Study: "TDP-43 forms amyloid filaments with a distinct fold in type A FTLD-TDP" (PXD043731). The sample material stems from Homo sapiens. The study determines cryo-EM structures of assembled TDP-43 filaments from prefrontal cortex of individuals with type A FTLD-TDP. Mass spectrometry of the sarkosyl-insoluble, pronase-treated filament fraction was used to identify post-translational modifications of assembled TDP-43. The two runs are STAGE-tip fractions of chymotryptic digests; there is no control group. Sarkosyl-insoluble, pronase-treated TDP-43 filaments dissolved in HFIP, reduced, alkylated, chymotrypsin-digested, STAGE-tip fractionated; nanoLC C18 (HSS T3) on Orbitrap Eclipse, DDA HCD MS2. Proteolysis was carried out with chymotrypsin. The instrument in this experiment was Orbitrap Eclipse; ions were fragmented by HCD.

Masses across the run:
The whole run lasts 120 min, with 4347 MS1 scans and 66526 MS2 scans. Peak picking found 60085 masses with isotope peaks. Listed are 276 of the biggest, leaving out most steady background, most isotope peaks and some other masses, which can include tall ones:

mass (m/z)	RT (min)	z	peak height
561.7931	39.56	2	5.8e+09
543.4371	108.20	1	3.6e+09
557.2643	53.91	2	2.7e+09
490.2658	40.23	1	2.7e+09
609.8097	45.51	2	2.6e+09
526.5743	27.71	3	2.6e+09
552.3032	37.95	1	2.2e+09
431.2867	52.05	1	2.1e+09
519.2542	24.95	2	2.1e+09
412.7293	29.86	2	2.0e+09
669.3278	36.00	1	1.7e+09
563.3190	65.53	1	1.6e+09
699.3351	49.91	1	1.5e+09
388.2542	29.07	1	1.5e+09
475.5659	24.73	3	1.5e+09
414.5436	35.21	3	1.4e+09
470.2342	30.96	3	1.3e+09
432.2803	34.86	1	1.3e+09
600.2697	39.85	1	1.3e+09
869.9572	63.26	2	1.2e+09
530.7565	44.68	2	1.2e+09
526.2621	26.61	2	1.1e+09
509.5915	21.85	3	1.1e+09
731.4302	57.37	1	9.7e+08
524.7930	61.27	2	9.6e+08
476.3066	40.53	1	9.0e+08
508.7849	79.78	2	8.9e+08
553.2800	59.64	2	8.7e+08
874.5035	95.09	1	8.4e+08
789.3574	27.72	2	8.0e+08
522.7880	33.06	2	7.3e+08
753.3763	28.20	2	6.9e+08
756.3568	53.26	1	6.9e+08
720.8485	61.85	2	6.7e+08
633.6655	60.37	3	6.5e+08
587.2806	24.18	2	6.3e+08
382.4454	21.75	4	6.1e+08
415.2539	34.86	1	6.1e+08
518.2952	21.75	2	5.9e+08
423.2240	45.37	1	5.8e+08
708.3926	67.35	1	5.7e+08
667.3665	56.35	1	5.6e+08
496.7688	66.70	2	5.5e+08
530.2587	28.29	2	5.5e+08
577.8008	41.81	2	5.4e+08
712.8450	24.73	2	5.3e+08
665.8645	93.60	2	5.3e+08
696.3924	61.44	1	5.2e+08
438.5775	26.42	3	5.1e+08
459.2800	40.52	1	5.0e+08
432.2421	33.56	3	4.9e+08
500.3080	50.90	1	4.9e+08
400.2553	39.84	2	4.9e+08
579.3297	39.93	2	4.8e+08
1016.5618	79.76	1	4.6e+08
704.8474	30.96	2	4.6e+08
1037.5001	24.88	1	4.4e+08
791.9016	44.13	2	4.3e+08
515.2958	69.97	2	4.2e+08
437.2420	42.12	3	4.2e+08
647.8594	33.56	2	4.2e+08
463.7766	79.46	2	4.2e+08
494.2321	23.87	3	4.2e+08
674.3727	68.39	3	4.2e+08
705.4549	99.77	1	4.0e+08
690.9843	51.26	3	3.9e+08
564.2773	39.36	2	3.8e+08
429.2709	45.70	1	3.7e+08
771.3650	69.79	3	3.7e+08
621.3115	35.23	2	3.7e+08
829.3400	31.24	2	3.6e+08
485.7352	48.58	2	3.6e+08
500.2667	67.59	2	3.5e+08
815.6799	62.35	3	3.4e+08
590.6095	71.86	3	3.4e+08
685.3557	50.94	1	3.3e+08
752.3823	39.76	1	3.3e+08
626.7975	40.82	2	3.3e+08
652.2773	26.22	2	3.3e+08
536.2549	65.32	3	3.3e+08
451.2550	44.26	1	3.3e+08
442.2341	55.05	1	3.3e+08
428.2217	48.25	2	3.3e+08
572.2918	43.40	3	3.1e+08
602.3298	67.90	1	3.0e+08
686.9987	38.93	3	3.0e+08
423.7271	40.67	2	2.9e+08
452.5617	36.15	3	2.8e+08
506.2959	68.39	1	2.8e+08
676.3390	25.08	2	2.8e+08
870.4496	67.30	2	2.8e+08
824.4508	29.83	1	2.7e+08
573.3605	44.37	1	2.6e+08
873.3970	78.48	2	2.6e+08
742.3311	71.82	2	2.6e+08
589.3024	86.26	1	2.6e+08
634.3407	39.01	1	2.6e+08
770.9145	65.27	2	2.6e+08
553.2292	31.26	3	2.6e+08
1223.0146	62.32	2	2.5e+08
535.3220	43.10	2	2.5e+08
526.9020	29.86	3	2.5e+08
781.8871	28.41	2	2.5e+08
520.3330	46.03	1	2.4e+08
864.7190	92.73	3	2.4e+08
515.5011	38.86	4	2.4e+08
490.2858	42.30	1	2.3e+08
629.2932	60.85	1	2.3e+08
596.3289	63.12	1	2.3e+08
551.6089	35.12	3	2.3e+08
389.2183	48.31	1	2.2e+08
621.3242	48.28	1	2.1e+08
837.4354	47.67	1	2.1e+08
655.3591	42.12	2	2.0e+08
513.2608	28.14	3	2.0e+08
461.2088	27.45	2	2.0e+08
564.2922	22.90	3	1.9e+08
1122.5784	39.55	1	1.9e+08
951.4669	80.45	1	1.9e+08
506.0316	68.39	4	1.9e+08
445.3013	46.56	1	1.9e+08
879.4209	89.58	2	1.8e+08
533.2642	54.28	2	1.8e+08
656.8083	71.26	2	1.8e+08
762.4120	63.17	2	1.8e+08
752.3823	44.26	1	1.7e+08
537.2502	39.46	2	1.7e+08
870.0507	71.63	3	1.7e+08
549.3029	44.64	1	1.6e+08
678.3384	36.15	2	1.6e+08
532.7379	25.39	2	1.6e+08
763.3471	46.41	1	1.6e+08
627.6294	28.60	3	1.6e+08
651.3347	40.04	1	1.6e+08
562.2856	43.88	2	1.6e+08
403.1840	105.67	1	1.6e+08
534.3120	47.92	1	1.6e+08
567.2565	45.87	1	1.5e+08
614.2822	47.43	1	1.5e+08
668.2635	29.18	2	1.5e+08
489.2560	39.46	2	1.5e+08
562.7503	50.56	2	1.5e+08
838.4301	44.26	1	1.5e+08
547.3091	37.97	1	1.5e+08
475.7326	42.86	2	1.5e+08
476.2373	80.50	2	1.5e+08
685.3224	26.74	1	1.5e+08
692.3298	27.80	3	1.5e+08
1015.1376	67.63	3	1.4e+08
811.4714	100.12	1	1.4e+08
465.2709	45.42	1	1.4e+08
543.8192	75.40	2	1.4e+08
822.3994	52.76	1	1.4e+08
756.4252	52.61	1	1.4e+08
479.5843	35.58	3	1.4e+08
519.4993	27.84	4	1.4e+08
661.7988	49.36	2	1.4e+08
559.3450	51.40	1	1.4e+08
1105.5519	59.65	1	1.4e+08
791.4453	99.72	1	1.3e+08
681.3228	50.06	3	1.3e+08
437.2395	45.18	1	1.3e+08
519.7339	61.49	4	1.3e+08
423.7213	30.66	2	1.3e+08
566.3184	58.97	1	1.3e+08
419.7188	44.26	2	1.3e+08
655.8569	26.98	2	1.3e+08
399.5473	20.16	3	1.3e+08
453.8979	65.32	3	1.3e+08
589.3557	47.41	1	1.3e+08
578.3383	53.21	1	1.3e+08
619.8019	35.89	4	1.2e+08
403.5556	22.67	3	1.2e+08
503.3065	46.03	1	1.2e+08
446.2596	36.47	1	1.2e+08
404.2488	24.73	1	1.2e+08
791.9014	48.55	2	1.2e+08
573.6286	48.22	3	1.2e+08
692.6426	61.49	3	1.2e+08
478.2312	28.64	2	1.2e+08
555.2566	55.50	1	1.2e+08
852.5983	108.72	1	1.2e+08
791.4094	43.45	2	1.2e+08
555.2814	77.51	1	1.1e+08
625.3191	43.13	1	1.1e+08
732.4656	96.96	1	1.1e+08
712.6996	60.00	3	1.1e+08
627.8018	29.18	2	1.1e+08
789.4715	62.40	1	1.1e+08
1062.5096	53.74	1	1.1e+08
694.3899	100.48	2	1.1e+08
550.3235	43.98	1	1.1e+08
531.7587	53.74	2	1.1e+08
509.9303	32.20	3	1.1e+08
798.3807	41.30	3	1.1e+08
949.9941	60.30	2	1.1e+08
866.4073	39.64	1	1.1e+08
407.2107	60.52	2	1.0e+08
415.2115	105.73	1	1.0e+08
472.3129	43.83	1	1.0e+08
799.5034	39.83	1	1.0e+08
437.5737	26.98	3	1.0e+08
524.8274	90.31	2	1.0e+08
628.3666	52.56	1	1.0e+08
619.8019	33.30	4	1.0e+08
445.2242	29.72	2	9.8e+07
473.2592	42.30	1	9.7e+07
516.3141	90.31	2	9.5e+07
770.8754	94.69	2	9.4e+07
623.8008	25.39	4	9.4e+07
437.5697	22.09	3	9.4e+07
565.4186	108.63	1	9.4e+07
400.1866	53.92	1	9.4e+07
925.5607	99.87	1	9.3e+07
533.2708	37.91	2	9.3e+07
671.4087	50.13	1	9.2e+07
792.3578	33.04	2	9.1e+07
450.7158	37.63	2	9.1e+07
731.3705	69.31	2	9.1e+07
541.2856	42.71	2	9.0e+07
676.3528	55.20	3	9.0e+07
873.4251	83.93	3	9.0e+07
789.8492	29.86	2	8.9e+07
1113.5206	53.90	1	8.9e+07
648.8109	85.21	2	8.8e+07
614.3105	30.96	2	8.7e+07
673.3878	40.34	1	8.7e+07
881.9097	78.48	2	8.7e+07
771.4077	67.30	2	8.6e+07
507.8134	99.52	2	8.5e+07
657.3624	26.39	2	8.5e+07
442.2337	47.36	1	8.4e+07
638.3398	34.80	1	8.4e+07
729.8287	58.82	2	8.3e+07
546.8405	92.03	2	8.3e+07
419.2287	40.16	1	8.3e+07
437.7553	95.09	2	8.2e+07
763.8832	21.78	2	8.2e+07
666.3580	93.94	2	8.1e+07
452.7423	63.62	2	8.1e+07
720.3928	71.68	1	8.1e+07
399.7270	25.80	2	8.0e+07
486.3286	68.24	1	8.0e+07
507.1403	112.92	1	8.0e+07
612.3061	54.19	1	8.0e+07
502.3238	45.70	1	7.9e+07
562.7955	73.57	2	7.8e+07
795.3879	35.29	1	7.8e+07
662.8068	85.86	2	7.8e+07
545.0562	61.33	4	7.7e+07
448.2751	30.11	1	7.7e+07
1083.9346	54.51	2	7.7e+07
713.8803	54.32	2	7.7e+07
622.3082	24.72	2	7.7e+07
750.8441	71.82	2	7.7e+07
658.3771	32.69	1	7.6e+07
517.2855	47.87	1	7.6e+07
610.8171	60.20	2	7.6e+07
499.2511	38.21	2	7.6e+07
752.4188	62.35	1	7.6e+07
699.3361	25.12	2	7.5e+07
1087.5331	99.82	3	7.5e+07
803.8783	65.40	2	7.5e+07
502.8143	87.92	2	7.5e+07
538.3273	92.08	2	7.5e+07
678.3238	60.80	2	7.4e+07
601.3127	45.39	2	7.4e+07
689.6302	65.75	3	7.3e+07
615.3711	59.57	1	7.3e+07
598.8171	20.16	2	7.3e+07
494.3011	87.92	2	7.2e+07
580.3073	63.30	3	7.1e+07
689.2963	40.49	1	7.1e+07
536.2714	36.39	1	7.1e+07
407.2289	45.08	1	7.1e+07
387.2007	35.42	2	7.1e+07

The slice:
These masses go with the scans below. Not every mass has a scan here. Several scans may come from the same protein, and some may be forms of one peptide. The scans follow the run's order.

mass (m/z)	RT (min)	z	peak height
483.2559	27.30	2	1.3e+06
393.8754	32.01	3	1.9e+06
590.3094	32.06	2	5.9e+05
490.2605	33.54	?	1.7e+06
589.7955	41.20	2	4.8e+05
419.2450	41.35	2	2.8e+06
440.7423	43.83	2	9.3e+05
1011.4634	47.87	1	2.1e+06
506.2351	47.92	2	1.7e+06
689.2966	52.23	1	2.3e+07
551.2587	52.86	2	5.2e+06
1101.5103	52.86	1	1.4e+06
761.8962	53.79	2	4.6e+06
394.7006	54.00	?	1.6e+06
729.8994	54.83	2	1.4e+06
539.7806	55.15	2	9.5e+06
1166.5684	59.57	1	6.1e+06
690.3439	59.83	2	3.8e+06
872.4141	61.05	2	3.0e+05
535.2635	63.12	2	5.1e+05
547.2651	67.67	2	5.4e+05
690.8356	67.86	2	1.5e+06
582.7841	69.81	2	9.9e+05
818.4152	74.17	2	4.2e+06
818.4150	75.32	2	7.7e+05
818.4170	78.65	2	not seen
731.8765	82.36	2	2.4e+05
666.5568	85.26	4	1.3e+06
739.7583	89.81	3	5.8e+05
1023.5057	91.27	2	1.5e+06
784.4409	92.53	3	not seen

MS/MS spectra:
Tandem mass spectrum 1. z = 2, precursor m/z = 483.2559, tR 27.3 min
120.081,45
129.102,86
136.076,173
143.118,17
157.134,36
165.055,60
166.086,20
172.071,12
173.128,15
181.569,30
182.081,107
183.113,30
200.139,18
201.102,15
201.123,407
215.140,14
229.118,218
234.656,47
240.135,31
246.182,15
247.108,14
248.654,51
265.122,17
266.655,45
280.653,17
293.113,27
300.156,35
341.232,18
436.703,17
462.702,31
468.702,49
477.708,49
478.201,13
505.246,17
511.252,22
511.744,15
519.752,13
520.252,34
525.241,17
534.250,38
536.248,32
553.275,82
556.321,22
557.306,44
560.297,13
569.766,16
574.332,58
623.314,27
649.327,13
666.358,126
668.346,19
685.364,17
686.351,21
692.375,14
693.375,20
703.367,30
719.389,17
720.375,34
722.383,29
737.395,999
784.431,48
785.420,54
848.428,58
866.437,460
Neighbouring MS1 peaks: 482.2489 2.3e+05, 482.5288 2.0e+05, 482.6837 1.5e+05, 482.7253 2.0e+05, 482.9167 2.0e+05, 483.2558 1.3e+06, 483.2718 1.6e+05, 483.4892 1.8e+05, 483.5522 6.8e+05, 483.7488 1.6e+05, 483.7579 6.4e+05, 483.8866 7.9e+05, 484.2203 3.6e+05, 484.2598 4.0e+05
Identified fragments:
| m/z | ion |
|---|---|
| 182.081 | y1 |
| 553.275 | y4 |
| 666.358 | y5 |
| 737.395 | y6 |
| 866.437 | y7 |
| 229.118 | b2 |
| 300.156 | b3 |
| 784.431 | b7 |
| 536.248 | y4-NH3 |
| 649.327 | y5-NH3 |
| 719.389 | y6-H2O |
| 720.375 | y6-NH3 |
| 848.428 | y7-H2O |
| 201.123 | a2 |
| 341.232 | int(AIR) |
| 136.076 | immonium Y |
Proposed peptide: VEAIRTNY [99%]
Source protein: Large ribosomal subunit protein eL8 (RPL7A, P62424)

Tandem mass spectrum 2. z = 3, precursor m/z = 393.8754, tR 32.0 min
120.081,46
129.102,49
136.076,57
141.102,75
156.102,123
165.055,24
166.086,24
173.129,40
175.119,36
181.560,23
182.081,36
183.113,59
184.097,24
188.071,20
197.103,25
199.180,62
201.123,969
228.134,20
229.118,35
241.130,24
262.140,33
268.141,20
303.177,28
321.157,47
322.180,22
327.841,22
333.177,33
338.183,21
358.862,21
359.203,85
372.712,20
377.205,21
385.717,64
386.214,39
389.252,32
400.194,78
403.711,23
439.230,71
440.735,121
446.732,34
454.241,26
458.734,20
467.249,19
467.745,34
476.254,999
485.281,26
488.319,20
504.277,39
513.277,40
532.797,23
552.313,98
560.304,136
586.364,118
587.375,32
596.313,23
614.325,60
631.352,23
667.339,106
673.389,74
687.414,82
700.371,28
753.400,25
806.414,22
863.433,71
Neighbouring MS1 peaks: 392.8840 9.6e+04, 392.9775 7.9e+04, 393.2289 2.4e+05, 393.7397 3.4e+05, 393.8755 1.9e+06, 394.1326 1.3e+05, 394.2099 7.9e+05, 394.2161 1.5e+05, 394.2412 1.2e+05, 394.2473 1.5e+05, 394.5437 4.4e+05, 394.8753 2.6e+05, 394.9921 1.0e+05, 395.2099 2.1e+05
Identified fragments:
| m/z | ion |
|---|---|
| 182.081 | y1 |
| 338.183 | y2 |
| 439.230 | y3 |
| 552.313 | y4 |
| 667.339 | y5 |
| 440.735 | y7++ |
| 476.254 | y8++ |
| 532.797 | y9++ |
| 229.118 | b2 |
| 513.277 | b5 |
| 321.157 | y2-NH3 |
| 806.414 | y6-NH3 |
| 403.711 | y6-NH3++ |
| 863.433 | y7-NH3 |
| 467.249 | y8-H2O++ |
| 467.745 | y8-NH3++ |
| 201.123 | a2 |
| 485.281 | a5 |
| 400.194 | int(AGRD) |
| 136.076 | immonium Y |
Proposed peptide: DIAGRDITRY [99%]
Source protein: Actin-related protein 2 (ACTR2, P61160)

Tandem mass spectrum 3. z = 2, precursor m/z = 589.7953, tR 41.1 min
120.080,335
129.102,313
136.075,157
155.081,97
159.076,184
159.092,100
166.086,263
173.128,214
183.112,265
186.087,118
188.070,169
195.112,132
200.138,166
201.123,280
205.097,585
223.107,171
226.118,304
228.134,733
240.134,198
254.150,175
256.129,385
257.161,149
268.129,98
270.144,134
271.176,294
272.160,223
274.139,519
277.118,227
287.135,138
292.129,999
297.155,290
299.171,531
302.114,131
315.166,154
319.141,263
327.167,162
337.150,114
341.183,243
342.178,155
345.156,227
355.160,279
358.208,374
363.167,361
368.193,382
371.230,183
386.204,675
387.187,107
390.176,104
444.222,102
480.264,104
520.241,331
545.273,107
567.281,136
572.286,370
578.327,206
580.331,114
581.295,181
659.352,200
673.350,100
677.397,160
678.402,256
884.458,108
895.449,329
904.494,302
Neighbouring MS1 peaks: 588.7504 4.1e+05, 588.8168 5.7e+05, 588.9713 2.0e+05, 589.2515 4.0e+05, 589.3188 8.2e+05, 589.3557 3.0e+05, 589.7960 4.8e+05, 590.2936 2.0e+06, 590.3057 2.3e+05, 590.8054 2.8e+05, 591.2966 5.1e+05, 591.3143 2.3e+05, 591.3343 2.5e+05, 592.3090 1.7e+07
Identified fragments:
| m/z | ion |
|---|---|
| 166.086 | y1 |
| 520.241 | y4 |
| 659.352 | b6 |
| 884.458 | b8 |
| 277.118 | y2-H2O |
| 444.222 | b4-NH3 |
| 120.080 | immonium F |
Proposed peptide: FKNAPTPQEF [55%]
Source protein: Neural cell adhesion molecule 1 (NCAM1, P13591), if the peptide is right

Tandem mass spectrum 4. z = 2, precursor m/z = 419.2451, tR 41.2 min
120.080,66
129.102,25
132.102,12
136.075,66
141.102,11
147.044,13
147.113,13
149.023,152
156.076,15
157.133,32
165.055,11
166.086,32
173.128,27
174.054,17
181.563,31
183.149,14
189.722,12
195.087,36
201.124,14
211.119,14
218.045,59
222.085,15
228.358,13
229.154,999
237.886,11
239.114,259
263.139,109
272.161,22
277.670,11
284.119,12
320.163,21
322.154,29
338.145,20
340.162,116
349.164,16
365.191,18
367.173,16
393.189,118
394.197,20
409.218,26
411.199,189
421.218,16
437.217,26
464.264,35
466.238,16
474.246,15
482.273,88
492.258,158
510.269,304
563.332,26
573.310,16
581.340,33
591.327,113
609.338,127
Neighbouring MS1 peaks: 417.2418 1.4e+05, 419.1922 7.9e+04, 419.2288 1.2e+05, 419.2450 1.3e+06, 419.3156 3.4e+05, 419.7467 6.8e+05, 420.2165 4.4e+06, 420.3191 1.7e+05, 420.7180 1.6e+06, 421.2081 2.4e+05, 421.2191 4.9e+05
Identified fragments:
| m/z | ion |
|---|---|
| 132.102 | y1 |
| 229.154 | y2 |
| 239.114 | b2 |
| 340.162 | b3 |
| 411.199 | b4 |
| 510.269 | b5 |
| 609.338 | b6 |
| 322.154 | b3-H2O |
| 393.189 | b4-H2O |
| 492.258 | b5-H2O |
| 591.327 | b6-H2O |
| 211.119 | a2 |
| 482.273 | a5 |
| 581.340 | a6 |
| 272.161 | int(TAV) |
| 409.218 | int(HTAV) |
Proposed peptide: THTAVVPL [99%]
Source protein: a variant or close relative of Solute carrier family 25 member 3 (SLC25A3, Q00325)

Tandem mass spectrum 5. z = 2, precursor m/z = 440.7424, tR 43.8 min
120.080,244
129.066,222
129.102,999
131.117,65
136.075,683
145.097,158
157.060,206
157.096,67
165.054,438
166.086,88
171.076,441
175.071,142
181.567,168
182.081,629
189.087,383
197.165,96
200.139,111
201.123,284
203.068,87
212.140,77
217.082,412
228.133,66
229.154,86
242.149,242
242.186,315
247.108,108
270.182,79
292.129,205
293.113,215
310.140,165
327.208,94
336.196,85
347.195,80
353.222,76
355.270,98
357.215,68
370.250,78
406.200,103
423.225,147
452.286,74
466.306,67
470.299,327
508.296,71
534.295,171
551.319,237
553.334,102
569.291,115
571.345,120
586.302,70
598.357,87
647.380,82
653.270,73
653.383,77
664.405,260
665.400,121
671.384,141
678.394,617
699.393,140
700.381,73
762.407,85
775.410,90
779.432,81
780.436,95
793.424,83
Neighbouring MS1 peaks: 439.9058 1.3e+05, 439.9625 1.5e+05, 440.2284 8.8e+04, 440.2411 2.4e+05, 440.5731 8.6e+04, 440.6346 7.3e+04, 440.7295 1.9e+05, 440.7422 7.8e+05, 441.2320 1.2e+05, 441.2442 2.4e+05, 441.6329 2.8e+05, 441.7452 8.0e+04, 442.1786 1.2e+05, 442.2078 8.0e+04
Identified fragments:
| m/z | ion |
|---|---|
| 182.081 | y1 |
| 310.140 | y2 |
| 423.225 | y3 |
| 551.319 | y4 |
| 664.405 | y5 |
| 779.432 | y6 |
| 217.082 | b2 |
| 571.345 | b5 |
| 292.129 | y2-H2O |
| 293.113 | y2-NH3 |
| 406.200 | y3-NH3 |
| 534.295 | y4-NH3 |
| 647.380 | y5-NH3 |
| 762.407 | y6-NH3 |
| 553.334 | b5-H2O |
| 189.087 | a2 |
| 355.270 | int(LKI) |
| 357.215 | int(DLK) |
| 470.299 | int(DLKI) |
| 136.075 | immonium Y |
Proposed peptide: TDLKIQY [99%]
Source protein: Aldehyde dehydrogenase 1A1 (ALDH1A1, P00352)

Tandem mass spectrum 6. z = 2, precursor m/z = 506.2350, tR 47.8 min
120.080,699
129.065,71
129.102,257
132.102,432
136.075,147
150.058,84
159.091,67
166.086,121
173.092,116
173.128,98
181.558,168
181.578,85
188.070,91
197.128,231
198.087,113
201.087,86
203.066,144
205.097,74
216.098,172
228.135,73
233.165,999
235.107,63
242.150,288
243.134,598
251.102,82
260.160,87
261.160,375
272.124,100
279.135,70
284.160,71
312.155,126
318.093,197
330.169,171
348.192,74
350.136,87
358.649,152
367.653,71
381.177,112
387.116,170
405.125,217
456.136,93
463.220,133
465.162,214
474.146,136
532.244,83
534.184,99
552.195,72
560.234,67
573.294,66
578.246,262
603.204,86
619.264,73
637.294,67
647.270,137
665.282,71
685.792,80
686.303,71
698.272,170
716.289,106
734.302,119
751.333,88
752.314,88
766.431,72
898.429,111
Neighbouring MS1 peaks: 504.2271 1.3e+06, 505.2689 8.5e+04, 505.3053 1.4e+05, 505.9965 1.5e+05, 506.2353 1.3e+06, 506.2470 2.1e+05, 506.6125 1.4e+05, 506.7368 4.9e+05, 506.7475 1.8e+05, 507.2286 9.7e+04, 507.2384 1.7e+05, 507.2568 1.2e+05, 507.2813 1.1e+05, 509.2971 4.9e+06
Identified fragments:
| m/z | ion |
|---|---|
| 132.102 | y1 |
| 260.160 | y2 |
| 261.160 | b2 |
| 348.192 | b3 |
| 463.220 | b4 |
| 578.246 | b5 |
| 665.282 | b6 |
| 752.314 | b7 |
| 242.150 | y2-H2O |
| 243.134 | y2-NH3 |
| 330.169 | y3-NH3 |
| 560.234 | b5-H2O |
| 647.270 | b6-H2O |
| 734.302 | b7-H2O |
| 233.165 | a2 |
| 198.087 | int(SQ-H2O) |
| 203.066 | int(SD) |
| 216.098 | int(SQ) |
| 235.107 | int(FS) |
| 318.093 | int(SDD) |
| 350.136 | int(FSD) |
| 405.125 | int(SDDS) |
| 465.162 | int(FSDD) |
| 120.080 | immonium F |
Proposed peptide: IFSDDSSQL [99%]
Source protein: Neural cell adhesion molecule 1 (NCAM1, P13591)

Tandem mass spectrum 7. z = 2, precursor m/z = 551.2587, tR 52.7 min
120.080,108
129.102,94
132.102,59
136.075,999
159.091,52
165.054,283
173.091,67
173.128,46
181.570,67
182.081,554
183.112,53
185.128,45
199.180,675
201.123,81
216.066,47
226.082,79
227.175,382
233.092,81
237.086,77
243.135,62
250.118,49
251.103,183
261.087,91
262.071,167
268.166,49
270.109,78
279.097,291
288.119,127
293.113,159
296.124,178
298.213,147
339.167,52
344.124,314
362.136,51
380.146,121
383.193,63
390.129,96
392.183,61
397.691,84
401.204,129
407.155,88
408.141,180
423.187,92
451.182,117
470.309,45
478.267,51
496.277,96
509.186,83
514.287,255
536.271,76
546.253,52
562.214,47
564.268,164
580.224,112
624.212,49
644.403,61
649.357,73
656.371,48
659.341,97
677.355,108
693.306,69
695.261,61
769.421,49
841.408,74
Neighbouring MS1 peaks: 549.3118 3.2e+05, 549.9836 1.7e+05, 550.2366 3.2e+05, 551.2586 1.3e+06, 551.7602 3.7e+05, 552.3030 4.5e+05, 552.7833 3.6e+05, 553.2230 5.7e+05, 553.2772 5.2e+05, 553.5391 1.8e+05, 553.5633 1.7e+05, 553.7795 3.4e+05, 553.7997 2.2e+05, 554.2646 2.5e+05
Identified fragments:
| m/z | ion |
|---|---|
| 182.081 | y1 |
| 296.124 | y2 |
| 227.175 | b2 |
| 298.213 | b3 |
| 514.287 | b5 |
| 677.355 | b6 |
| 279.097 | y2-NH3 |
| 407.155 | y3-H2O |
| 408.141 | y3-NH3 |
| 496.277 | b5-H2O |
| 659.341 | b6-H2O |
| 199.180 | a2 |
| 649.357 | a6 |
| 173.091 | int(AT) |
| 185.128 | int(LA) |
| 270.109 | int(ATD-H2O) |
| 288.119 | int(ATD) |
| 293.113 | int(YE) |
| 362.136 | int(TDY-H2O) |
| 380.146 | int(TDY) |
| 401.204 | int(LATD) |
| 451.182 | int(ATDY) |
| 509.186 | int(TDYE) |
| 136.075 | immonium Y |
Proposed peptide: ILATDYENY [99%]
Source protein: Apolipoprotein D (APOD, P05090)

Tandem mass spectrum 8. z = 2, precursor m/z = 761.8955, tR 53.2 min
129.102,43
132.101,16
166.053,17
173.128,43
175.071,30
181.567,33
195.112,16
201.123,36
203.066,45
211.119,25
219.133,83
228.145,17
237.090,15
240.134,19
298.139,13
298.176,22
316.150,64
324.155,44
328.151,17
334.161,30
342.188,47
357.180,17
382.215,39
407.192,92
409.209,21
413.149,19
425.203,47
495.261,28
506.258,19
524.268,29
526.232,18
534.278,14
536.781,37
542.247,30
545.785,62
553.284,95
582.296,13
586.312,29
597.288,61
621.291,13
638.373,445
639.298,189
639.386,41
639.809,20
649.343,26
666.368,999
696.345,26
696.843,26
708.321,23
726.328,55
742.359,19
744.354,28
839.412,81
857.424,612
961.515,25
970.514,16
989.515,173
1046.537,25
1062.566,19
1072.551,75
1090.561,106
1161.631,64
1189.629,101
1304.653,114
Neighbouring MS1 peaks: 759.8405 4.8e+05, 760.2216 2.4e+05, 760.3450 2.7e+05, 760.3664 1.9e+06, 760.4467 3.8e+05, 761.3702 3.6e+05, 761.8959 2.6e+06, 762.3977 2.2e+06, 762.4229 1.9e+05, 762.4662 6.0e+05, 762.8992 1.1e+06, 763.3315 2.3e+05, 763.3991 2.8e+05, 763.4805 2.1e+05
Identified fragments:
| m/z | ion |
|---|---|
| 132.101 | y1 |
| 219.133 | y2 |
| 334.161 | y3 |
| 534.278 | y5 |
| 857.424 | y8 |
| 970.514 | y9 |
| 228.145 | b2 |
| 342.188 | b3 |
| 553.284 | b5 |
| 666.368 | b6 |
| 382.215 | b7++ |
| 989.515 | b9 |
| 495.261 | b9++ |
| 1090.561 | b10 |
| 545.785 | b10++ |
| 1189.629 | b11 |
| 1304.653 | b12 |
| 696.345 | b13++ |
| 201.123 | y2-H2O |
| 316.150 | y3-H2O |
| 742.359 | y7-H2O |
| 839.412 | y8-H2O |
| 211.119 | b2-NH3 |
| 649.343 | b6-NH3 |
| 1072.551 | b10-H2O |
| 536.781 | b10-H2O++ |
| 586.312 | b11-H2O++ |
| 638.373 | a6 |
| 961.515 | a9 |
| 1062.566 | a10 |
| 1161.631 | a11 |
| 175.071 | int(DS-CO) |
| 195.112 | int(PP) |
| 203.066 | int(DS) |
| 324.155 | int(PPE) |
| 328.151 | int(PET) |
| 425.203 | int(PPET) |
| 524.268 | int(PPETV) |
| 542.247 | int(PETVD) |
| 639.298 | int(PPETVD) |
| 696.843 | b13++ isotope |
Proposed peptide: ARNPNLPPETVDSL [99%]
Source protein: Apolipoprotein D (APOD, P05090)

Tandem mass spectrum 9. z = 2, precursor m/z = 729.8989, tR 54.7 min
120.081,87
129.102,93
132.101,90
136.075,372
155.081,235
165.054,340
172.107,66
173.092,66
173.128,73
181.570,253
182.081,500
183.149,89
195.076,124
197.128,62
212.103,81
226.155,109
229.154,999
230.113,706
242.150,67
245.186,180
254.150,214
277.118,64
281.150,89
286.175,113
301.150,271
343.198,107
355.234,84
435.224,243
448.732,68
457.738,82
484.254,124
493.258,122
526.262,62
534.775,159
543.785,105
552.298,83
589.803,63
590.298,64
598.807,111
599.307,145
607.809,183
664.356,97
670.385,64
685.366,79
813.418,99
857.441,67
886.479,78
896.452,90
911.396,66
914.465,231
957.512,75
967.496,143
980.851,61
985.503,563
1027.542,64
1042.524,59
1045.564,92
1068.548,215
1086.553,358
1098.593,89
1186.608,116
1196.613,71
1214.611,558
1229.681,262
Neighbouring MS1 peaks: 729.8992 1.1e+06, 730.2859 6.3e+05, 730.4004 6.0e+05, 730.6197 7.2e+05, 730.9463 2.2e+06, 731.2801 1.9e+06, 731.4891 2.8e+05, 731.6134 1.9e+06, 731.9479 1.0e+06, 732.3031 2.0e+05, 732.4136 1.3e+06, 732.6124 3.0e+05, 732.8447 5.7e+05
Identified fragments:
| m/z | ion |
|---|---|
| 132.101 | y1 |
| 245.186 | y2 |
| 1045.564 | y9 |
| 1229.681 | y11 |
| 230.113 | b2 |
| 301.150 | b3 |
| 685.366 | b6 |
| 813.418 | b7 |
| 914.465 | b8 |
| 457.738 | b8++ |
| 985.503 | b9 |
| 493.258 | b9++ |
| 1086.553 | b10 |
| 543.785 | b10++ |
| 1214.611 | b11 |
| 607.809 | b11++ |
| 664.356 | b12++ |
| 355.234 | y3-H2O |
| 1027.542 | y9-H2O |
| 212.103 | b2-H2O |
| 896.452 | b8-H2O |
| 448.732 | b8-H2O++ |
| 967.496 | b9-H2O |
| 484.254 | b9-H2O++ |
| 1068.548 | b10-H2O |
| 534.775 | b10-H2O++ |
| 1196.613 | b11-H2O |
| 598.807 | b11-H2O++ |
| 886.479 | a8 |
| 957.512 | a9 |
| 1186.608 | a11 |
| 155.081 | int(TA-H2O) |
| 173.092 | int(TA) |
| 242.150 | int(QL) |
| 343.198 | int(TQL) |
| 599.307 | b11-H2O++ isotope |
Proposed peptide: TQALDRQTATQLL [99%]
Source protein: Large ribosomal subunit protein eL8 (RPL7A, P62424)

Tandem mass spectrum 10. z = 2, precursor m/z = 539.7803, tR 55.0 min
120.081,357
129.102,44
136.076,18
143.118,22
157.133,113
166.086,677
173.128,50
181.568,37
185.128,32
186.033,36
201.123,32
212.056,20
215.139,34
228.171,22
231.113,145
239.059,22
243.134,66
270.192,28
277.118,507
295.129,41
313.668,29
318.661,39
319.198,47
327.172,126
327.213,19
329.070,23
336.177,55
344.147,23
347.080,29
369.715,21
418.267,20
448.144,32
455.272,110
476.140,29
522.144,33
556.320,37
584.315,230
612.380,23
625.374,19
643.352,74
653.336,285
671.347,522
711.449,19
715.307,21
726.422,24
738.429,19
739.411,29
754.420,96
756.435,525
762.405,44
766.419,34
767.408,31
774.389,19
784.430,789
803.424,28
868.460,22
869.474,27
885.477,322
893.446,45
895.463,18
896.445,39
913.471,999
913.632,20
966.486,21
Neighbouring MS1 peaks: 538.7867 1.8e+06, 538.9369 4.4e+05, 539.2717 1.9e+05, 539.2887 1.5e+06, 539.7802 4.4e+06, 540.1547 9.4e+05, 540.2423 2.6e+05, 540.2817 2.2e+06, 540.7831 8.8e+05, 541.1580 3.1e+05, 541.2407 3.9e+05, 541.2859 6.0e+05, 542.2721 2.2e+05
Identified fragments:
| m/z | ion |
|---|---|
| 166.086 | y1 |
| 295.129 | y2 |
| 270.192 | b2 |
| 327.213 | b3 |
| 455.272 | b4 |
| 584.315 | b5 |
| 671.347 | b6 |
| 336.177 | b6++ |
| 784.430 | b7 |
| 913.471 | b8 |
| 277.118 | y2-H2O |
| 653.336 | b6-H2O |
| 327.172 | b6-H2O++ |
| 766.419 | b7-H2O |
| 767.408 | b7-NH3 |
| 895.463 | b8-H2O |
| 896.445 | b8-NH3 |
| 556.320 | a5 |
| 643.352 | a6 |
| 756.435 | a7 |
| 885.477 | a8 |
| 173.128 | int(SL-CO) |
| 201.123 | int(SL) |
| 215.139 | int(LE-CO) |
| 243.134 | int(LE) |
| 120.081 | immonium F |
Proposed peptide: RIGQESLEF [99%]
Source protein: Neural cell adhesion molecule 1 (NCAM1, P13591)

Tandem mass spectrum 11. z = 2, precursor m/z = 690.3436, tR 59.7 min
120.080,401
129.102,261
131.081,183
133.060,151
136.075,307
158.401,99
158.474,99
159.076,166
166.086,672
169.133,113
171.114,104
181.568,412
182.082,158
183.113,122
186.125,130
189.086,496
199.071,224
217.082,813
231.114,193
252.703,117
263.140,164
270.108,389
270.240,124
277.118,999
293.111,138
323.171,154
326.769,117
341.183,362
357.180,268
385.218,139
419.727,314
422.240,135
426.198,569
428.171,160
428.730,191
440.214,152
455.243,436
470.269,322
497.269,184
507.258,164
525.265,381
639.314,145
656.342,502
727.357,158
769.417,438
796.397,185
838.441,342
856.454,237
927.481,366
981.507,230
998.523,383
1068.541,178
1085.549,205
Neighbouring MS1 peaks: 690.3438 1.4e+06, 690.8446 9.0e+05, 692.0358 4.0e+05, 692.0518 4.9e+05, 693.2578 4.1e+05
Identified fragments:
| m/z | ion |
|---|---|
| 166.086 | y1 |
| 470.269 | b5 |
| 656.342 | b7 |
| 769.417 | b8 |
| 385.218 | b8++ |
| 856.454 | b9 |
| 428.730 | b9++ |
| 927.481 | b10 |
| 998.523 | b11 |
| 1085.549 | b12 |
| 277.118 | y2-H2O |
| 639.314 | b7-NH3 |
| 838.441 | b9-H2O |
| 419.727 | b9-H2O++ |
| 455.243 | b10-H2O++ |
| 981.507 | b11-NH3 |
| 1068.541 | b12-NH3 |
| 131.081 | int(SA-CO) |
| 159.076 | int(SA) |
| 171.114 | int(GL) |
| 186.125 | int(GK) |
| 189.086 | int(SE-CO) |
| 199.071 | int(SE-H2O) |
| 217.082 | int(SE) |
| 120.080 | immonium F |
Proposed peptide: NGKGLGEISAASEF [99%]
Source protein: Neural cell adhesion molecule 1 (NCAM1, P13591)

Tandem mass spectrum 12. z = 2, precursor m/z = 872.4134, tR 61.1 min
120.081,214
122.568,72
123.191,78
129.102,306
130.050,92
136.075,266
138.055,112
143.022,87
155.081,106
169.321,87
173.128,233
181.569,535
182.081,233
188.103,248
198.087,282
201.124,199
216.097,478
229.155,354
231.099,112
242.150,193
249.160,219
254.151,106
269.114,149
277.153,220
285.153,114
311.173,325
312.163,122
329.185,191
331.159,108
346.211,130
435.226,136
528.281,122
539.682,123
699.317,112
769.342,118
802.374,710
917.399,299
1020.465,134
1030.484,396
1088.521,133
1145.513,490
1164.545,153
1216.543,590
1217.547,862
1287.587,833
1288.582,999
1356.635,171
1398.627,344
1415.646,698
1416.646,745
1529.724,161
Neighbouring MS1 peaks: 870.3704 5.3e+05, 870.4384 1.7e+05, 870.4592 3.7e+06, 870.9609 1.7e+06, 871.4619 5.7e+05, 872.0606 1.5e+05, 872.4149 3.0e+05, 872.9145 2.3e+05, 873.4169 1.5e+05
Identified fragments:
| m/z | ion |
|---|---|
| 182.081 | y1 |
| 802.374 | y6 |
| 917.399 | y7 |
| 1030.484 | y8 |
| 1145.513 | y9 |
| 1216.543 | y10 |
| 1287.587 | y11 |
| 1415.646 | y12 |
| 216.097 | b2 |
| 329.185 | b3 |
| 528.281 | b5 |
| 699.317 | y12-H2O++ |
| 198.087 | b2-H2O |
| 311.173 | b3-H2O |
| 188.103 | a2 |
| 242.150 | int(IQ) |
| 120.081 | immonium F |
| 136.075 | immonium Y |
| 1217.547 | y10 isotope |
| 1288.582 | y11 isotope |
| 1416.646 | y12 isotope |
Proposed peptide: NTIQAADIDTRSEFY [99%]
Source protein: Actin-related protein 2 (ACTR2, P61160)

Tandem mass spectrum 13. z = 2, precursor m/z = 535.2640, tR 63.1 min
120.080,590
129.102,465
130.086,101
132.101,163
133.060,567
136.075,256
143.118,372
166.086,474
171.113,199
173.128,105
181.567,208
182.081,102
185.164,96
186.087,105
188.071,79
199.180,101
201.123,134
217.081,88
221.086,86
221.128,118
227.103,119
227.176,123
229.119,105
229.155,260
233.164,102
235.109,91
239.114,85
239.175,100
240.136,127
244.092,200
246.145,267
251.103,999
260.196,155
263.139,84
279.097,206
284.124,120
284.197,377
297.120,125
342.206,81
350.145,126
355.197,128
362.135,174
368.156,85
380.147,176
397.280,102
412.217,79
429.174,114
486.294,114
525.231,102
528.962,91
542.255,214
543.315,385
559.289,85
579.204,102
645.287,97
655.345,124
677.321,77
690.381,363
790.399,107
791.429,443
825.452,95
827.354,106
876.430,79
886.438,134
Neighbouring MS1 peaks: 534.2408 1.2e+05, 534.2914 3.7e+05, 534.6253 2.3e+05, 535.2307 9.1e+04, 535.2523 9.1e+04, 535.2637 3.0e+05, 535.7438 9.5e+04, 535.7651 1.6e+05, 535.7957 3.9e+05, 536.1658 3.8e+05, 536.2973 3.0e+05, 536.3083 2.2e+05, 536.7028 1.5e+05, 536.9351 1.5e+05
Identified fragments:
| m/z | ion |
|---|---|
| 132.101 | y1 |
| 260.196 | y2 |
| 486.294 | y4 |
| 543.315 | y5 |
| 690.381 | y6 |
| 791.429 | y7 |
| 279.097 | b2 |
| 380.147 | b3 |
| 362.135 | b3-H2O |
| 251.103 | a2 |
| 284.124 | int(GPE) |
| 355.197 | int(PEK) |
| 412.217 | int(GPEK) |
| 120.080 | immonium F |
| 136.075 | immonium Y |
Proposed peptide: DYTFGPEKL [99%]
Source protein: Actin-related protein 2 (ACTR2, P61160)

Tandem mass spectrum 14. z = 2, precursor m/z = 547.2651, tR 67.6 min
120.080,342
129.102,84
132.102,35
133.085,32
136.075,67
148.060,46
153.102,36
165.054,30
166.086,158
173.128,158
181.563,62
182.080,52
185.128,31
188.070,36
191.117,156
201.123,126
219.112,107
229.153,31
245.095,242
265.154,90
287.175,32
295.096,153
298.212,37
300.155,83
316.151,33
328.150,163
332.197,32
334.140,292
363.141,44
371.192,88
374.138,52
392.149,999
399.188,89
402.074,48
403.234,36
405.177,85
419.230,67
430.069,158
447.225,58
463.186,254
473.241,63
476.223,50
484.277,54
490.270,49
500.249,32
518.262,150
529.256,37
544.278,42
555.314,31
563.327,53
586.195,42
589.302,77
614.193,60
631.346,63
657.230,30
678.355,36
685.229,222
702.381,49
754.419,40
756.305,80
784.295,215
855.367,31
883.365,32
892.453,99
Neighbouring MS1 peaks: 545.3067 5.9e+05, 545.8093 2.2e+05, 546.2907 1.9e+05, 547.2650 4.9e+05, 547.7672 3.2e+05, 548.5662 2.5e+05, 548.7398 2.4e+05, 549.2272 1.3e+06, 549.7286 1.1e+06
Identified fragments:
| m/z | ion |
|---|---|
| 148.060 | y1 |
| 295.096 | y2 |
| 392.149 | y3 |
| 463.186 | y4 |
| 219.112 | b2 |
| 334.140 | b3 |
| 447.225 | b4 |
| 518.262 | b5 |
| 631.346 | b6 |
| 702.381 | b7 |
| 328.150 | y3-CH4SO |
| 374.138 | y3-H2O |
| 399.188 | y4-CH4SO |
| 500.249 | b5-H2O |
| 191.117 | a2 |
| 419.230 | a4 |
| 185.128 | int(IA) |
| 245.095 | int(PM[Oxidation]) |
| 298.212 | int(IAL) |
| 300.155 | int(ADI) |
| 371.192 | int(ADIA) |
| 120.080 | immonium F |
Proposed peptide: FADIALAPM[Oxidation]E [98%]
Source protein: Solute carrier family 25 member 3 (SLC25A3, Q00325)

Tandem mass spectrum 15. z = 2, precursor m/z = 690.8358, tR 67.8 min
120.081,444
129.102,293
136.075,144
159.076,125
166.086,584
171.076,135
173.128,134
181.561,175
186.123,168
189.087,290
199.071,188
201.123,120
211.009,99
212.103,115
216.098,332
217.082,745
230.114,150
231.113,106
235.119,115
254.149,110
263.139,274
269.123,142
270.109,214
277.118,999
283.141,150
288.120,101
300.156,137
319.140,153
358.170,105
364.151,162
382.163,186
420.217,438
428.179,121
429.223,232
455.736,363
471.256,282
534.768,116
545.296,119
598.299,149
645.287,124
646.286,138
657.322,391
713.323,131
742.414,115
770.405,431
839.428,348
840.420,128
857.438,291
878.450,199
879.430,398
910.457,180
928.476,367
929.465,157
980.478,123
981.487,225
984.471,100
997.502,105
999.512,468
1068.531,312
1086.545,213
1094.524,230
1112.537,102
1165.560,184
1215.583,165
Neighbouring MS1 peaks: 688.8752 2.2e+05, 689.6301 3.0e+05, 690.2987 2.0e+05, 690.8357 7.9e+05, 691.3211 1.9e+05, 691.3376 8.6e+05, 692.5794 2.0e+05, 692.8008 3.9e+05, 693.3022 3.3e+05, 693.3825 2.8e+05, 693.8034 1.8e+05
Compared with scan 11, the neutral mass is about 0.98 Da heavier. Recurring here: that scan's y1. Moved by the same mass, divided by the ion's charge: scan 11's b5 to 471.256, b7 to 657.322, b8 to 770.405, b9 to 857.438, b9++ to 429.223.
Identified fragments:
| m/z | ion |
|---|---|
| 166.086 | y1 |
| 382.163 | y3 |
| 358.170 | b4 |
| 471.256 | b5 |
| 657.322 | b7 |
| 770.405 | b8 |
| 857.438 | b9 |
| 429.223 | b9++ |
| 928.476 | b10 |
| 999.512 | b11 |
| 1086.545 | b12 |
| 1215.583 | b13 |
| 277.118 | y2-H2O |
| 364.151 | y3-H2O |
| 283.141 | b3-H2O |
| 839.428 | b9-H2O |
| 420.217 | b9-H2O++ |
| 910.457 | b10-H2O |
| 455.736 | b10-H2O++ |
| 1068.531 | b12-H2O |
| 534.768 | b12-H2O++ |
| 742.414 | a8 |
| 159.076 | int(SA) |
| 173.128 | int(IS-CO) |
| 186.123 | int(GK) |
| 189.087 | int(SE-CO) |
| 199.071 | int(SE-H2O) |
| 201.123 | int(IS) |
| 212.103 | int(SAA-H2O) |
| 217.082 | int(SE) |
| 230.114 | int(SAA) |
| 270.109 | int(ASE-H2O) |
| 288.120 | int(ASE) |
| 300.156 | int(LGE) |
| 120.081 | immonium F |
Proposed peptide: N[Deamidated]GKGLGEISAASEF [98%]
Source protein: Neural cell adhesion molecule 1 (NCAM1, P13591)

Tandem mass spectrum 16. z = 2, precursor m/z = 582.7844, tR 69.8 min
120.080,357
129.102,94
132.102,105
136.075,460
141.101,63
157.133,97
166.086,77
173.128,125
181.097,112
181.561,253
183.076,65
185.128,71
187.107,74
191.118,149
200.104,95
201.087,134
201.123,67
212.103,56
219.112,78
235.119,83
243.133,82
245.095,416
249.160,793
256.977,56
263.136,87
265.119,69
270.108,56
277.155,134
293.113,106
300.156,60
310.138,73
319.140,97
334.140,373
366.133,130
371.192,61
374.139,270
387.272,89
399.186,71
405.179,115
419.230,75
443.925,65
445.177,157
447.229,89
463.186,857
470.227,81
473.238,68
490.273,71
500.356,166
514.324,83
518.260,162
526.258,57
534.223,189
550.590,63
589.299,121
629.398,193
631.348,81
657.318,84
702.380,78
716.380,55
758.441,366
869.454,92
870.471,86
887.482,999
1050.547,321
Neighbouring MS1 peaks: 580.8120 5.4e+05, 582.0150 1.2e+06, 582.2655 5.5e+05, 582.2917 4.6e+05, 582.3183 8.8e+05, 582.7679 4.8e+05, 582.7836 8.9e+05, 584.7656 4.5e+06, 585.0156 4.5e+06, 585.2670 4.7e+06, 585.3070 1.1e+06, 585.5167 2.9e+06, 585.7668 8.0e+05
Against scan 14, the neutral mass is about 71.04 Da heavier. The peaks in common include scan 14's b2, b3, b4, b5, b6 and b7. Moved by the same mass: scan 14's y2 to 366.133 (y3 here), y3 to 463.186 (y4 here), y4 to 534.223 (y5 here).
Identified fragments:
| m/z | ion |
|---|---|
| 366.133 | y3 |
| 463.186 | y4 |
| 534.223 | y5 |
| 219.112 | b2 |
| 334.140 | b3 |
| 447.229 | b4 |
| 518.260 | b5 |
| 631.348 | b6 |
| 702.380 | b7 |
| 201.087 | y2-H2O |
| 399.186 | y4-CH4SO |
| 445.177 | y4-H2O |
| 470.227 | y5-CH4SO |
| 191.118 | a2 |
| 419.230 | a4 |
| 300.156 | int(ADI) |
| 371.192 | int(ADIA) |
| 374.139 | int(PM[Oxidation]E) |
| 120.080 | immonium F |
Proposed peptide: FADIALAPM[Oxidation]EA [95%]
Source protein: Solute carrier family 25 member 3 (SLC25A3, Q00325)

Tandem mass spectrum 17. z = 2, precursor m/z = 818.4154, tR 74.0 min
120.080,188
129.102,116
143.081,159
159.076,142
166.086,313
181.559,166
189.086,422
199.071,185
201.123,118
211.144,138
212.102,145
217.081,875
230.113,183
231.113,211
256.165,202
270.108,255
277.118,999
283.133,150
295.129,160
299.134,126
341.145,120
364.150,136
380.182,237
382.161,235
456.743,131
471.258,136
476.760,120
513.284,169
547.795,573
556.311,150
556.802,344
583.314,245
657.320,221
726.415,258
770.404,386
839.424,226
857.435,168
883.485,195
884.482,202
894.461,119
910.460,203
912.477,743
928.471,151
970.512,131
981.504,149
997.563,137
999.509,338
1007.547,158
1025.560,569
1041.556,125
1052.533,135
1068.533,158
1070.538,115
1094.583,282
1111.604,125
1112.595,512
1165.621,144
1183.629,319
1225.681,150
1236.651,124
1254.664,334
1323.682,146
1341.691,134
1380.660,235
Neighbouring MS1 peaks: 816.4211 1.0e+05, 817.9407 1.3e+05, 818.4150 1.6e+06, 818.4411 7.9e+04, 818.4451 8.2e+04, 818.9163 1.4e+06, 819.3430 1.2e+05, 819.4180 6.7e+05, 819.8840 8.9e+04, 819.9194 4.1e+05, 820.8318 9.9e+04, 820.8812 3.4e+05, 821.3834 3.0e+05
Relative to scan 15, this peptide measures about 255.16 Da heavier. The peaks in common include that scan's y1 and y3. Shifted by that mass, divided by the ion's charge: scan 15's b5 to 726.415 (b8 here), b7 to 912.477 (b10 here), b8 to 1025.560 (b11 here), b9 to 1112.595 (b12 here), b9++ to 556.802 (b12++ here).
Identified fragments:
| m/z | ion |
|---|---|
| 166.086 | y1 |
| 295.129 | y2 |
| 382.161 | y3 |
| 1380.660 | y14 |
| 143.081 | b2 |
| 256.165 | b3 |
| 556.311 | b6 |
| 726.415 | b8 |
| 912.477 | b10 |
| 456.743 | b10++ |
| 1025.560 | b11 |
| 513.284 | b11++ |
| 1112.595 | b12 |
| 556.802 | b12++ |
| 1183.629 | b13 |
| 1254.664 | b14 |
| 1341.691 | b15 |
| 277.118 | y2-H2O |
| 364.150 | y3-H2O |
| 894.461 | b10-H2O |
| 1007.547 | b11-H2O |
| 1094.583 | b12-H2O |
| 547.795 | b12-H2O++ |
| 1165.621 | b13-H2O |
| 583.314 | b13-H2O++ |
| 1236.651 | b14-H2O |
| 1323.682 | b15-H2O |
| 884.482 | a10 |
| 997.563 | a11 |
| 159.076 | int(SA) |
| 189.086 | int(SE-CO) |
| 199.071 | int(SE-H2O) |
| 201.123 | int(IS) |
| 212.102 | int(SAA-H2O) |
| 217.081 | int(SE) |
| 230.113 | int(SAA) |
| 120.080 | immonium F |
Proposed peptide: AALN[Deamidated]GKGLGEISAASEF [98%]
Source protein: Neural cell adhesion molecule 1 (NCAM1, P13591)

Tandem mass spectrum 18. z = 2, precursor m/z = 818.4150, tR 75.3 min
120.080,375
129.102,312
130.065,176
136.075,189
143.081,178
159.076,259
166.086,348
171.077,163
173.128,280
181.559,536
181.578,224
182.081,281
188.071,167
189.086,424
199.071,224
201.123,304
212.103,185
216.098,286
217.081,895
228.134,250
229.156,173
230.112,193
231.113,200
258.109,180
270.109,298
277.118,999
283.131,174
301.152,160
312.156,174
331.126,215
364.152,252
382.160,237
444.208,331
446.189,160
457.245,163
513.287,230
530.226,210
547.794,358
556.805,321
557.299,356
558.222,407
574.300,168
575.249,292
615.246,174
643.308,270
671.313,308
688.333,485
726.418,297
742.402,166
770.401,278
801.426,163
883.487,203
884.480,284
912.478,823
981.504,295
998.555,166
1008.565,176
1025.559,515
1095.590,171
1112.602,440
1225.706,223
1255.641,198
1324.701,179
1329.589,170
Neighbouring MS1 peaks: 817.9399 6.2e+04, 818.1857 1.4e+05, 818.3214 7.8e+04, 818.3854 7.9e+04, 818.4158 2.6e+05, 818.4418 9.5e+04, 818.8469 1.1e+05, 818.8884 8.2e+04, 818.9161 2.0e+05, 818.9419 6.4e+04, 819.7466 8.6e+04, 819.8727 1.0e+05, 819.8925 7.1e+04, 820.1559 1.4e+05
Same precursor as scan 17. Recurring here: that scan's b8, b10, b11, b11++, b12, b12++, y1 and y3.
Identified fragments:
| m/z | ion |
|---|---|
| 166.086 | y1 |
| 382.160 | y3 |
| 143.081 | b2 |
| 726.418 | b8 |
| 912.478 | b10 |
| 1025.559 | b11 |
| 513.287 | b11++ |
| 1112.602 | b12 |
| 556.805 | b12++ |
| 277.118 | y2-H2O |
| 364.152 | y3-H2O |
| 547.794 | b12-H2O++ |
| 884.480 | a10 |
| 212.103 | int(SAA-H2O) |
| 228.134 | int(GLG) |
| 230.112 | int(SAA) |
| 301.152 | int(N[Deamidated]GK) |
| 120.080 | immonium F |
Proposed peptide: AALN[Deamidated]GKGLGEISAASEF [85%]
Source protein: Neural cell adhesion molecule 1 (NCAM1, P13591)

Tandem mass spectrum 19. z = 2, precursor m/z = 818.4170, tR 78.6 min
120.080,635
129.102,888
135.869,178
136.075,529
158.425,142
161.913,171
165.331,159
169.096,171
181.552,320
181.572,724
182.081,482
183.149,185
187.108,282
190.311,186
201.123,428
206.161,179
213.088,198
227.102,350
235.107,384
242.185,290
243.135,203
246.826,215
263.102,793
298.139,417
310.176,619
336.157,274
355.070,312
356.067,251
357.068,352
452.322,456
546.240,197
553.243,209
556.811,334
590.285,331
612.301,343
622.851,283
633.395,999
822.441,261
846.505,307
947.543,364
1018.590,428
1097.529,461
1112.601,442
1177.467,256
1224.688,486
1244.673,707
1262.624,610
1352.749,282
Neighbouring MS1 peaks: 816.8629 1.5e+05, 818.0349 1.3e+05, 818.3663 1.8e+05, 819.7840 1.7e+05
Identified fragments:
| m/z | ion |
|---|---|
| 182.081 | y1 |
| 310.176 | y2 |
| 633.395 | y5 |
| 846.505 | y8 |
| 947.543 | y9 |
| 1018.590 | y10 |
| 1244.673 | y12 |
| 622.851 | y12++ |
| 263.102 | b2 |
| 235.107 | a2 |
| 298.139 | int(PEA) |
| 452.322 | int(PILK) |
| 120.080 | immonium F |
| 136.075 | immonium Y |
Proposed peptide: FDEPEATGGVPILKY [99%]
Source protein: Neural cell adhesion molecule 1 (NCAM1, P13591)

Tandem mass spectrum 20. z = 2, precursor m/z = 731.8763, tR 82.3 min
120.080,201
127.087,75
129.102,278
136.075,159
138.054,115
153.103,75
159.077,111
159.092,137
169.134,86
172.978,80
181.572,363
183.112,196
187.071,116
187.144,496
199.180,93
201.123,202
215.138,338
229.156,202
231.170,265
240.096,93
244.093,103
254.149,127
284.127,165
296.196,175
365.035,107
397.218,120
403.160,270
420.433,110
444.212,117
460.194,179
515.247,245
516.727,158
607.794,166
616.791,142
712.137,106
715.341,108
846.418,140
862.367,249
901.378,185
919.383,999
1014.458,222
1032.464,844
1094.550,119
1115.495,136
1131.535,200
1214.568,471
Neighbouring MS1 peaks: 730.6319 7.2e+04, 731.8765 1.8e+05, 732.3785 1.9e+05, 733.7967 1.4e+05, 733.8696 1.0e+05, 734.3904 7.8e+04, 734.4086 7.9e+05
Identified fragments:
| m/z | ion |
|---|---|
| 231.170 | y2 |
| 187.071 | b2 |
| 444.212 | b4 |
| 515.247 | b5 |
| 862.367 | b8 |
| 919.383 | b9 |
| 460.194 | b9++ |
| 1032.464 | b10 |
| 1131.535 | b11 |
| 616.791 | b12++ |
| 901.378 | b9-H2O |
| 1014.458 | b10-H2O |
| 1214.568 | b12-H2O |
| 607.794 | b12-H2O++ |
| 159.077 | a2 |
| 183.112 | int(VT-H2O) |
| 187.144 | int(TI-CO) |
| 201.123 | int(VT) |
| 215.138 | int(TI) |
Proposed peptide: DAKEASMEGIVTIV [99%]
Source protein: Neural cell adhesion molecule 1 (NCAM1, P13591)

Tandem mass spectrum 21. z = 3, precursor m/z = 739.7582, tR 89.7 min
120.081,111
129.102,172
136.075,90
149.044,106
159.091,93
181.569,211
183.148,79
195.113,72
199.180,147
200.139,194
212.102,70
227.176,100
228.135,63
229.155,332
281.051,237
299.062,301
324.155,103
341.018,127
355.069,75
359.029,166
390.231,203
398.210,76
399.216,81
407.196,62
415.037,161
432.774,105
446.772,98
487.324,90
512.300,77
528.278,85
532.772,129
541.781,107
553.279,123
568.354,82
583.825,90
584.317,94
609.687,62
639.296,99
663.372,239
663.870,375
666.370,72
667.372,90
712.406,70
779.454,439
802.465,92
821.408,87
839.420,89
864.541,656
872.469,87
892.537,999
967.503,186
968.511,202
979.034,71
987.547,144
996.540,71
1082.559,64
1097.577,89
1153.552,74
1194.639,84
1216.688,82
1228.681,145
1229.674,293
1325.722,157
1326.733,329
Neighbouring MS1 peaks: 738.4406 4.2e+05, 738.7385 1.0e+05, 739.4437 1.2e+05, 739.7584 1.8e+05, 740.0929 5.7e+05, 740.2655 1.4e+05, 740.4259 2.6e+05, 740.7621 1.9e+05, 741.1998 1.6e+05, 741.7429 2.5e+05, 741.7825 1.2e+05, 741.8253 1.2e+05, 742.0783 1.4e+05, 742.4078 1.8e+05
Identified fragments:
| m/z | ion |
|---|---|
| 487.324 | y4 |
| 802.465 | y7 |
| 1228.681 | y11 |
| 1325.722 | y12 |
| 663.372 | y12++ |
| 227.176 | b2 |
| 568.354 | b5 |
| 779.454 | b7 |
| 390.231 | b7++ |
| 892.537 | b8 |
| 446.772 | b8++ |
| 987.547 | y18-NH3++ |
| 199.180 | a2 |
| 864.541 | a8 |
| 324.155 | int(PPE) |
| 639.296 | int(PPETVD) |
| 663.870 | y12++ isotope |
Proposed peptide: ILARNPNLPPETVDSLKNIL [90%]
Source protein: Apolipoprotein D (APOD, P05090)

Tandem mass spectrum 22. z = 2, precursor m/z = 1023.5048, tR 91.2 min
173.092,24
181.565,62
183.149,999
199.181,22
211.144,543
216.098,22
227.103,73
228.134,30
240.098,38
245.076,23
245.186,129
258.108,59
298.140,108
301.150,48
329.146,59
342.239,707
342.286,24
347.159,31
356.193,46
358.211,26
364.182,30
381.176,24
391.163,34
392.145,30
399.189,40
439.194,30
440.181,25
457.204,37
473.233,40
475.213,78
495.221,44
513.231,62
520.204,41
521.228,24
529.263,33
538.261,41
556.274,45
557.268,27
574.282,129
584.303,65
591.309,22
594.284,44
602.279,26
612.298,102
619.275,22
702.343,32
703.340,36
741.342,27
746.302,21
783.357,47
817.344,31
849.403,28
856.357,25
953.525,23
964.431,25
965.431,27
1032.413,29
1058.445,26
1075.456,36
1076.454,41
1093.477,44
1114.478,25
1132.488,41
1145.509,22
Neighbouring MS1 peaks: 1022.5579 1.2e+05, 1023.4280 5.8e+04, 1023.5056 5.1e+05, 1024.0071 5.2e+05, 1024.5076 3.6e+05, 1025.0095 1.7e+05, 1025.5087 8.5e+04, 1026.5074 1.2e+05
Identified fragments:
| m/z | ion |
|---|---|
| 245.186 | y2 |
| 342.239 | y3 |
| 953.525 | y10 |
| 347.159 | b4 |
| 475.213 | b5 |
| 574.282 | b6 |
| 702.343 | b7 |
| 849.403 | b8 |
| 964.431 | b9 |
| 1093.477 | b10 |
| 258.108 | b3-H2O |
| 329.146 | b4-H2O |
| 457.204 | b5-H2O |
| 556.274 | b6-H2O |
| 1075.456 | b10-H2O |
| 1076.454 | b10-NH3 |
| 216.098 | int(TGG) |
| 298.140 | int(PEA) |
| 301.150 | int(TAQ) |
| 356.193 | int(QVQ) |
| 391.163 | int(QFD) |
| 392.145 | int(FDE) |
| 399.189 | int(PEAT) |
| 513.231 | int(PEATGG) |
| 520.204 | int(QFDE) |
| 965.431 | b9 isotope |
Proposed peptide: SSTAQVQFDEPEATGGVPIL [90%]
Source protein: Neural cell adhesion molecule 1 (NCAM1, P13591)

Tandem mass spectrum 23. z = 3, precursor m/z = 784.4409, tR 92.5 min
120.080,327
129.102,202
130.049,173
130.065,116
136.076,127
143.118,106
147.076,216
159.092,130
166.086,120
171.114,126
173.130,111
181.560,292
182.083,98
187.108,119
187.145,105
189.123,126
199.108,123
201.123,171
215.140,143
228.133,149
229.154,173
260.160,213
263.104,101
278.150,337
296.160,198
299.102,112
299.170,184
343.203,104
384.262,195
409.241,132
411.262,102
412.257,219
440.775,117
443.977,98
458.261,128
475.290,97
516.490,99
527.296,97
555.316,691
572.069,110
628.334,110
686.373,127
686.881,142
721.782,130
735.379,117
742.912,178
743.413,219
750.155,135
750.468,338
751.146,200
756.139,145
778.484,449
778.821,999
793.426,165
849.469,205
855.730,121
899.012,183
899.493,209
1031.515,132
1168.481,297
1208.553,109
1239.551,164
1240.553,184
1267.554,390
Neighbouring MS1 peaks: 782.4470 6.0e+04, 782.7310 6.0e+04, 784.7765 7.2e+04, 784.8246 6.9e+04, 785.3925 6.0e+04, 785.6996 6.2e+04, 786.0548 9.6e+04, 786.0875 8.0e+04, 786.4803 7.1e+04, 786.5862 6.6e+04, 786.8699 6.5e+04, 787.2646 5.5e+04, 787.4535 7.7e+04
Identified fragments:
| m/z | ion |
|---|---|
| 147.076 | y1 |
| 260.160 | y2 |
| 458.261 | y4 |
| 555.316 | y5 |
| 527.296 | b5 |
| 1031.515 | b9 |
| 686.373 | b12++ |
| 742.912 | b13++ |
| 849.469 | b15++ |
| 899.012 | b16++ |
| 130.049 | y1-NH3 |
| 343.203 | y3-H2O |
| 628.334 | b11-NH3++ |
| 278.150 | int(PPT-H2O) |
| 296.160 | int(PPT) |
| 409.241 | int(PPTI) |
| 120.080 | immonium F |
| 686.881 | b12++ isotope |
| 743.413 | b13++ isotope |
Proposed peptide: ARGEINFKDIQVIVNVPPTIQ [90%]
Source protein: Neural cell adhesion molecule 1 (NCAM1, P13591)

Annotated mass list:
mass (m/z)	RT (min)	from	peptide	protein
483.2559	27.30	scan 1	VEAIRTNY	RPL7A
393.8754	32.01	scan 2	DIAGRDITRY	ACTR2
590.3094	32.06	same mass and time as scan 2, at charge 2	DIAGRDITRY	ACTR2
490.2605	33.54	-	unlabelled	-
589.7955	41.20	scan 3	FKNAPTPQEF (uncertain)	NCAM1, if the peptide is right
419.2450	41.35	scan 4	THTAVVPL	a variant or close relative of SLC25A3
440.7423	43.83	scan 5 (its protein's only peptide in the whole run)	TDLKIQY	ALDH1A1 (rests on one peptide)
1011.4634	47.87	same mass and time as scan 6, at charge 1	IFSDDSSQL	NCAM1
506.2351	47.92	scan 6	IFSDDSSQL	NCAM1
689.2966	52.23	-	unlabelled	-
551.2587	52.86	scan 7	ILATDYENY	APOD
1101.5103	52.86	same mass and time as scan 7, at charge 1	ILATDYENY	APOD
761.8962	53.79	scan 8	ARNPNLPPETVDSL	APOD
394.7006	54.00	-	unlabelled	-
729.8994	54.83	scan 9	TQALDRQTATQLL	RPL7A
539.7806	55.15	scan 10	RIGQESLEF	NCAM1
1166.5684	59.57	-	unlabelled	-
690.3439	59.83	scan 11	NGKGLGEISAASEF	NCAM1
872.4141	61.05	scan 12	NTIQAADIDTRSEFY	ACTR2
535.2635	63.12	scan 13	DYTFGPEKL	ACTR2
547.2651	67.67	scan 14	FADIALAPM[Oxidation]E	SLC25A3
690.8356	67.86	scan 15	N[Deamidated]GKGLGEISAASEF	NCAM1
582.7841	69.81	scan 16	FADIALAPM[Oxidation]EA	SLC25A3
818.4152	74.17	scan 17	AALN[Deamidated]GKGLGEISAASEF	NCAM1
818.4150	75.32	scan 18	AALN[Deamidated]GKGLGEISAASEF	NCAM1
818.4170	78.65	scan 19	FDEPEATGGVPILKY	NCAM1
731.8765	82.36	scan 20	DAKEASMEGIVTIV	NCAM1
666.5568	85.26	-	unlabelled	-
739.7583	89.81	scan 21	ILARNPNLPPETVDSLKNIL	APOD
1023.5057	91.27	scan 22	SSTAQVQFDEPEATGGVPIL	NCAM1
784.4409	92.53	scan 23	ARGEINFKDIQVIVNVPPTIQ	NCAM1

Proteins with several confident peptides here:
- Scans 1 and 9: 2 peptides of Large ribosomal subunit protein eL8 (RPL7A, P62424). These scans cover residues 84-96 and 219-226 of its 266 residues.
- Scans 2, 12 and 13: 3 peptides of Actin-related protein 2 (ACTR2, P61160). These scans cover residues 90-98, 183-192 and 284-298 of its 394 residues.
- Scans 4, 14 and 16: 3 peptides of Solute carrier family 25 member 3 (SLC25A3, Q00325) or of its close relatives.
- Scans 6, 10, 11, 15, 17, 18, 19, 20, 22 and 23: 8 peptides of Neural cell adhesion molecule 1 (NCAM1, P13591). These scans cover residues 195-215, 264-272, 494-502, 522-543, 561-574 and 587-603 of its 858 residues. Scan 3 may belong here too.
- Scans 7, 8 and 21: 3 peptides of Apolipoprotein D (APOD, P05090). These scans cover residues 120-128 and 148-167 of its 189 residues.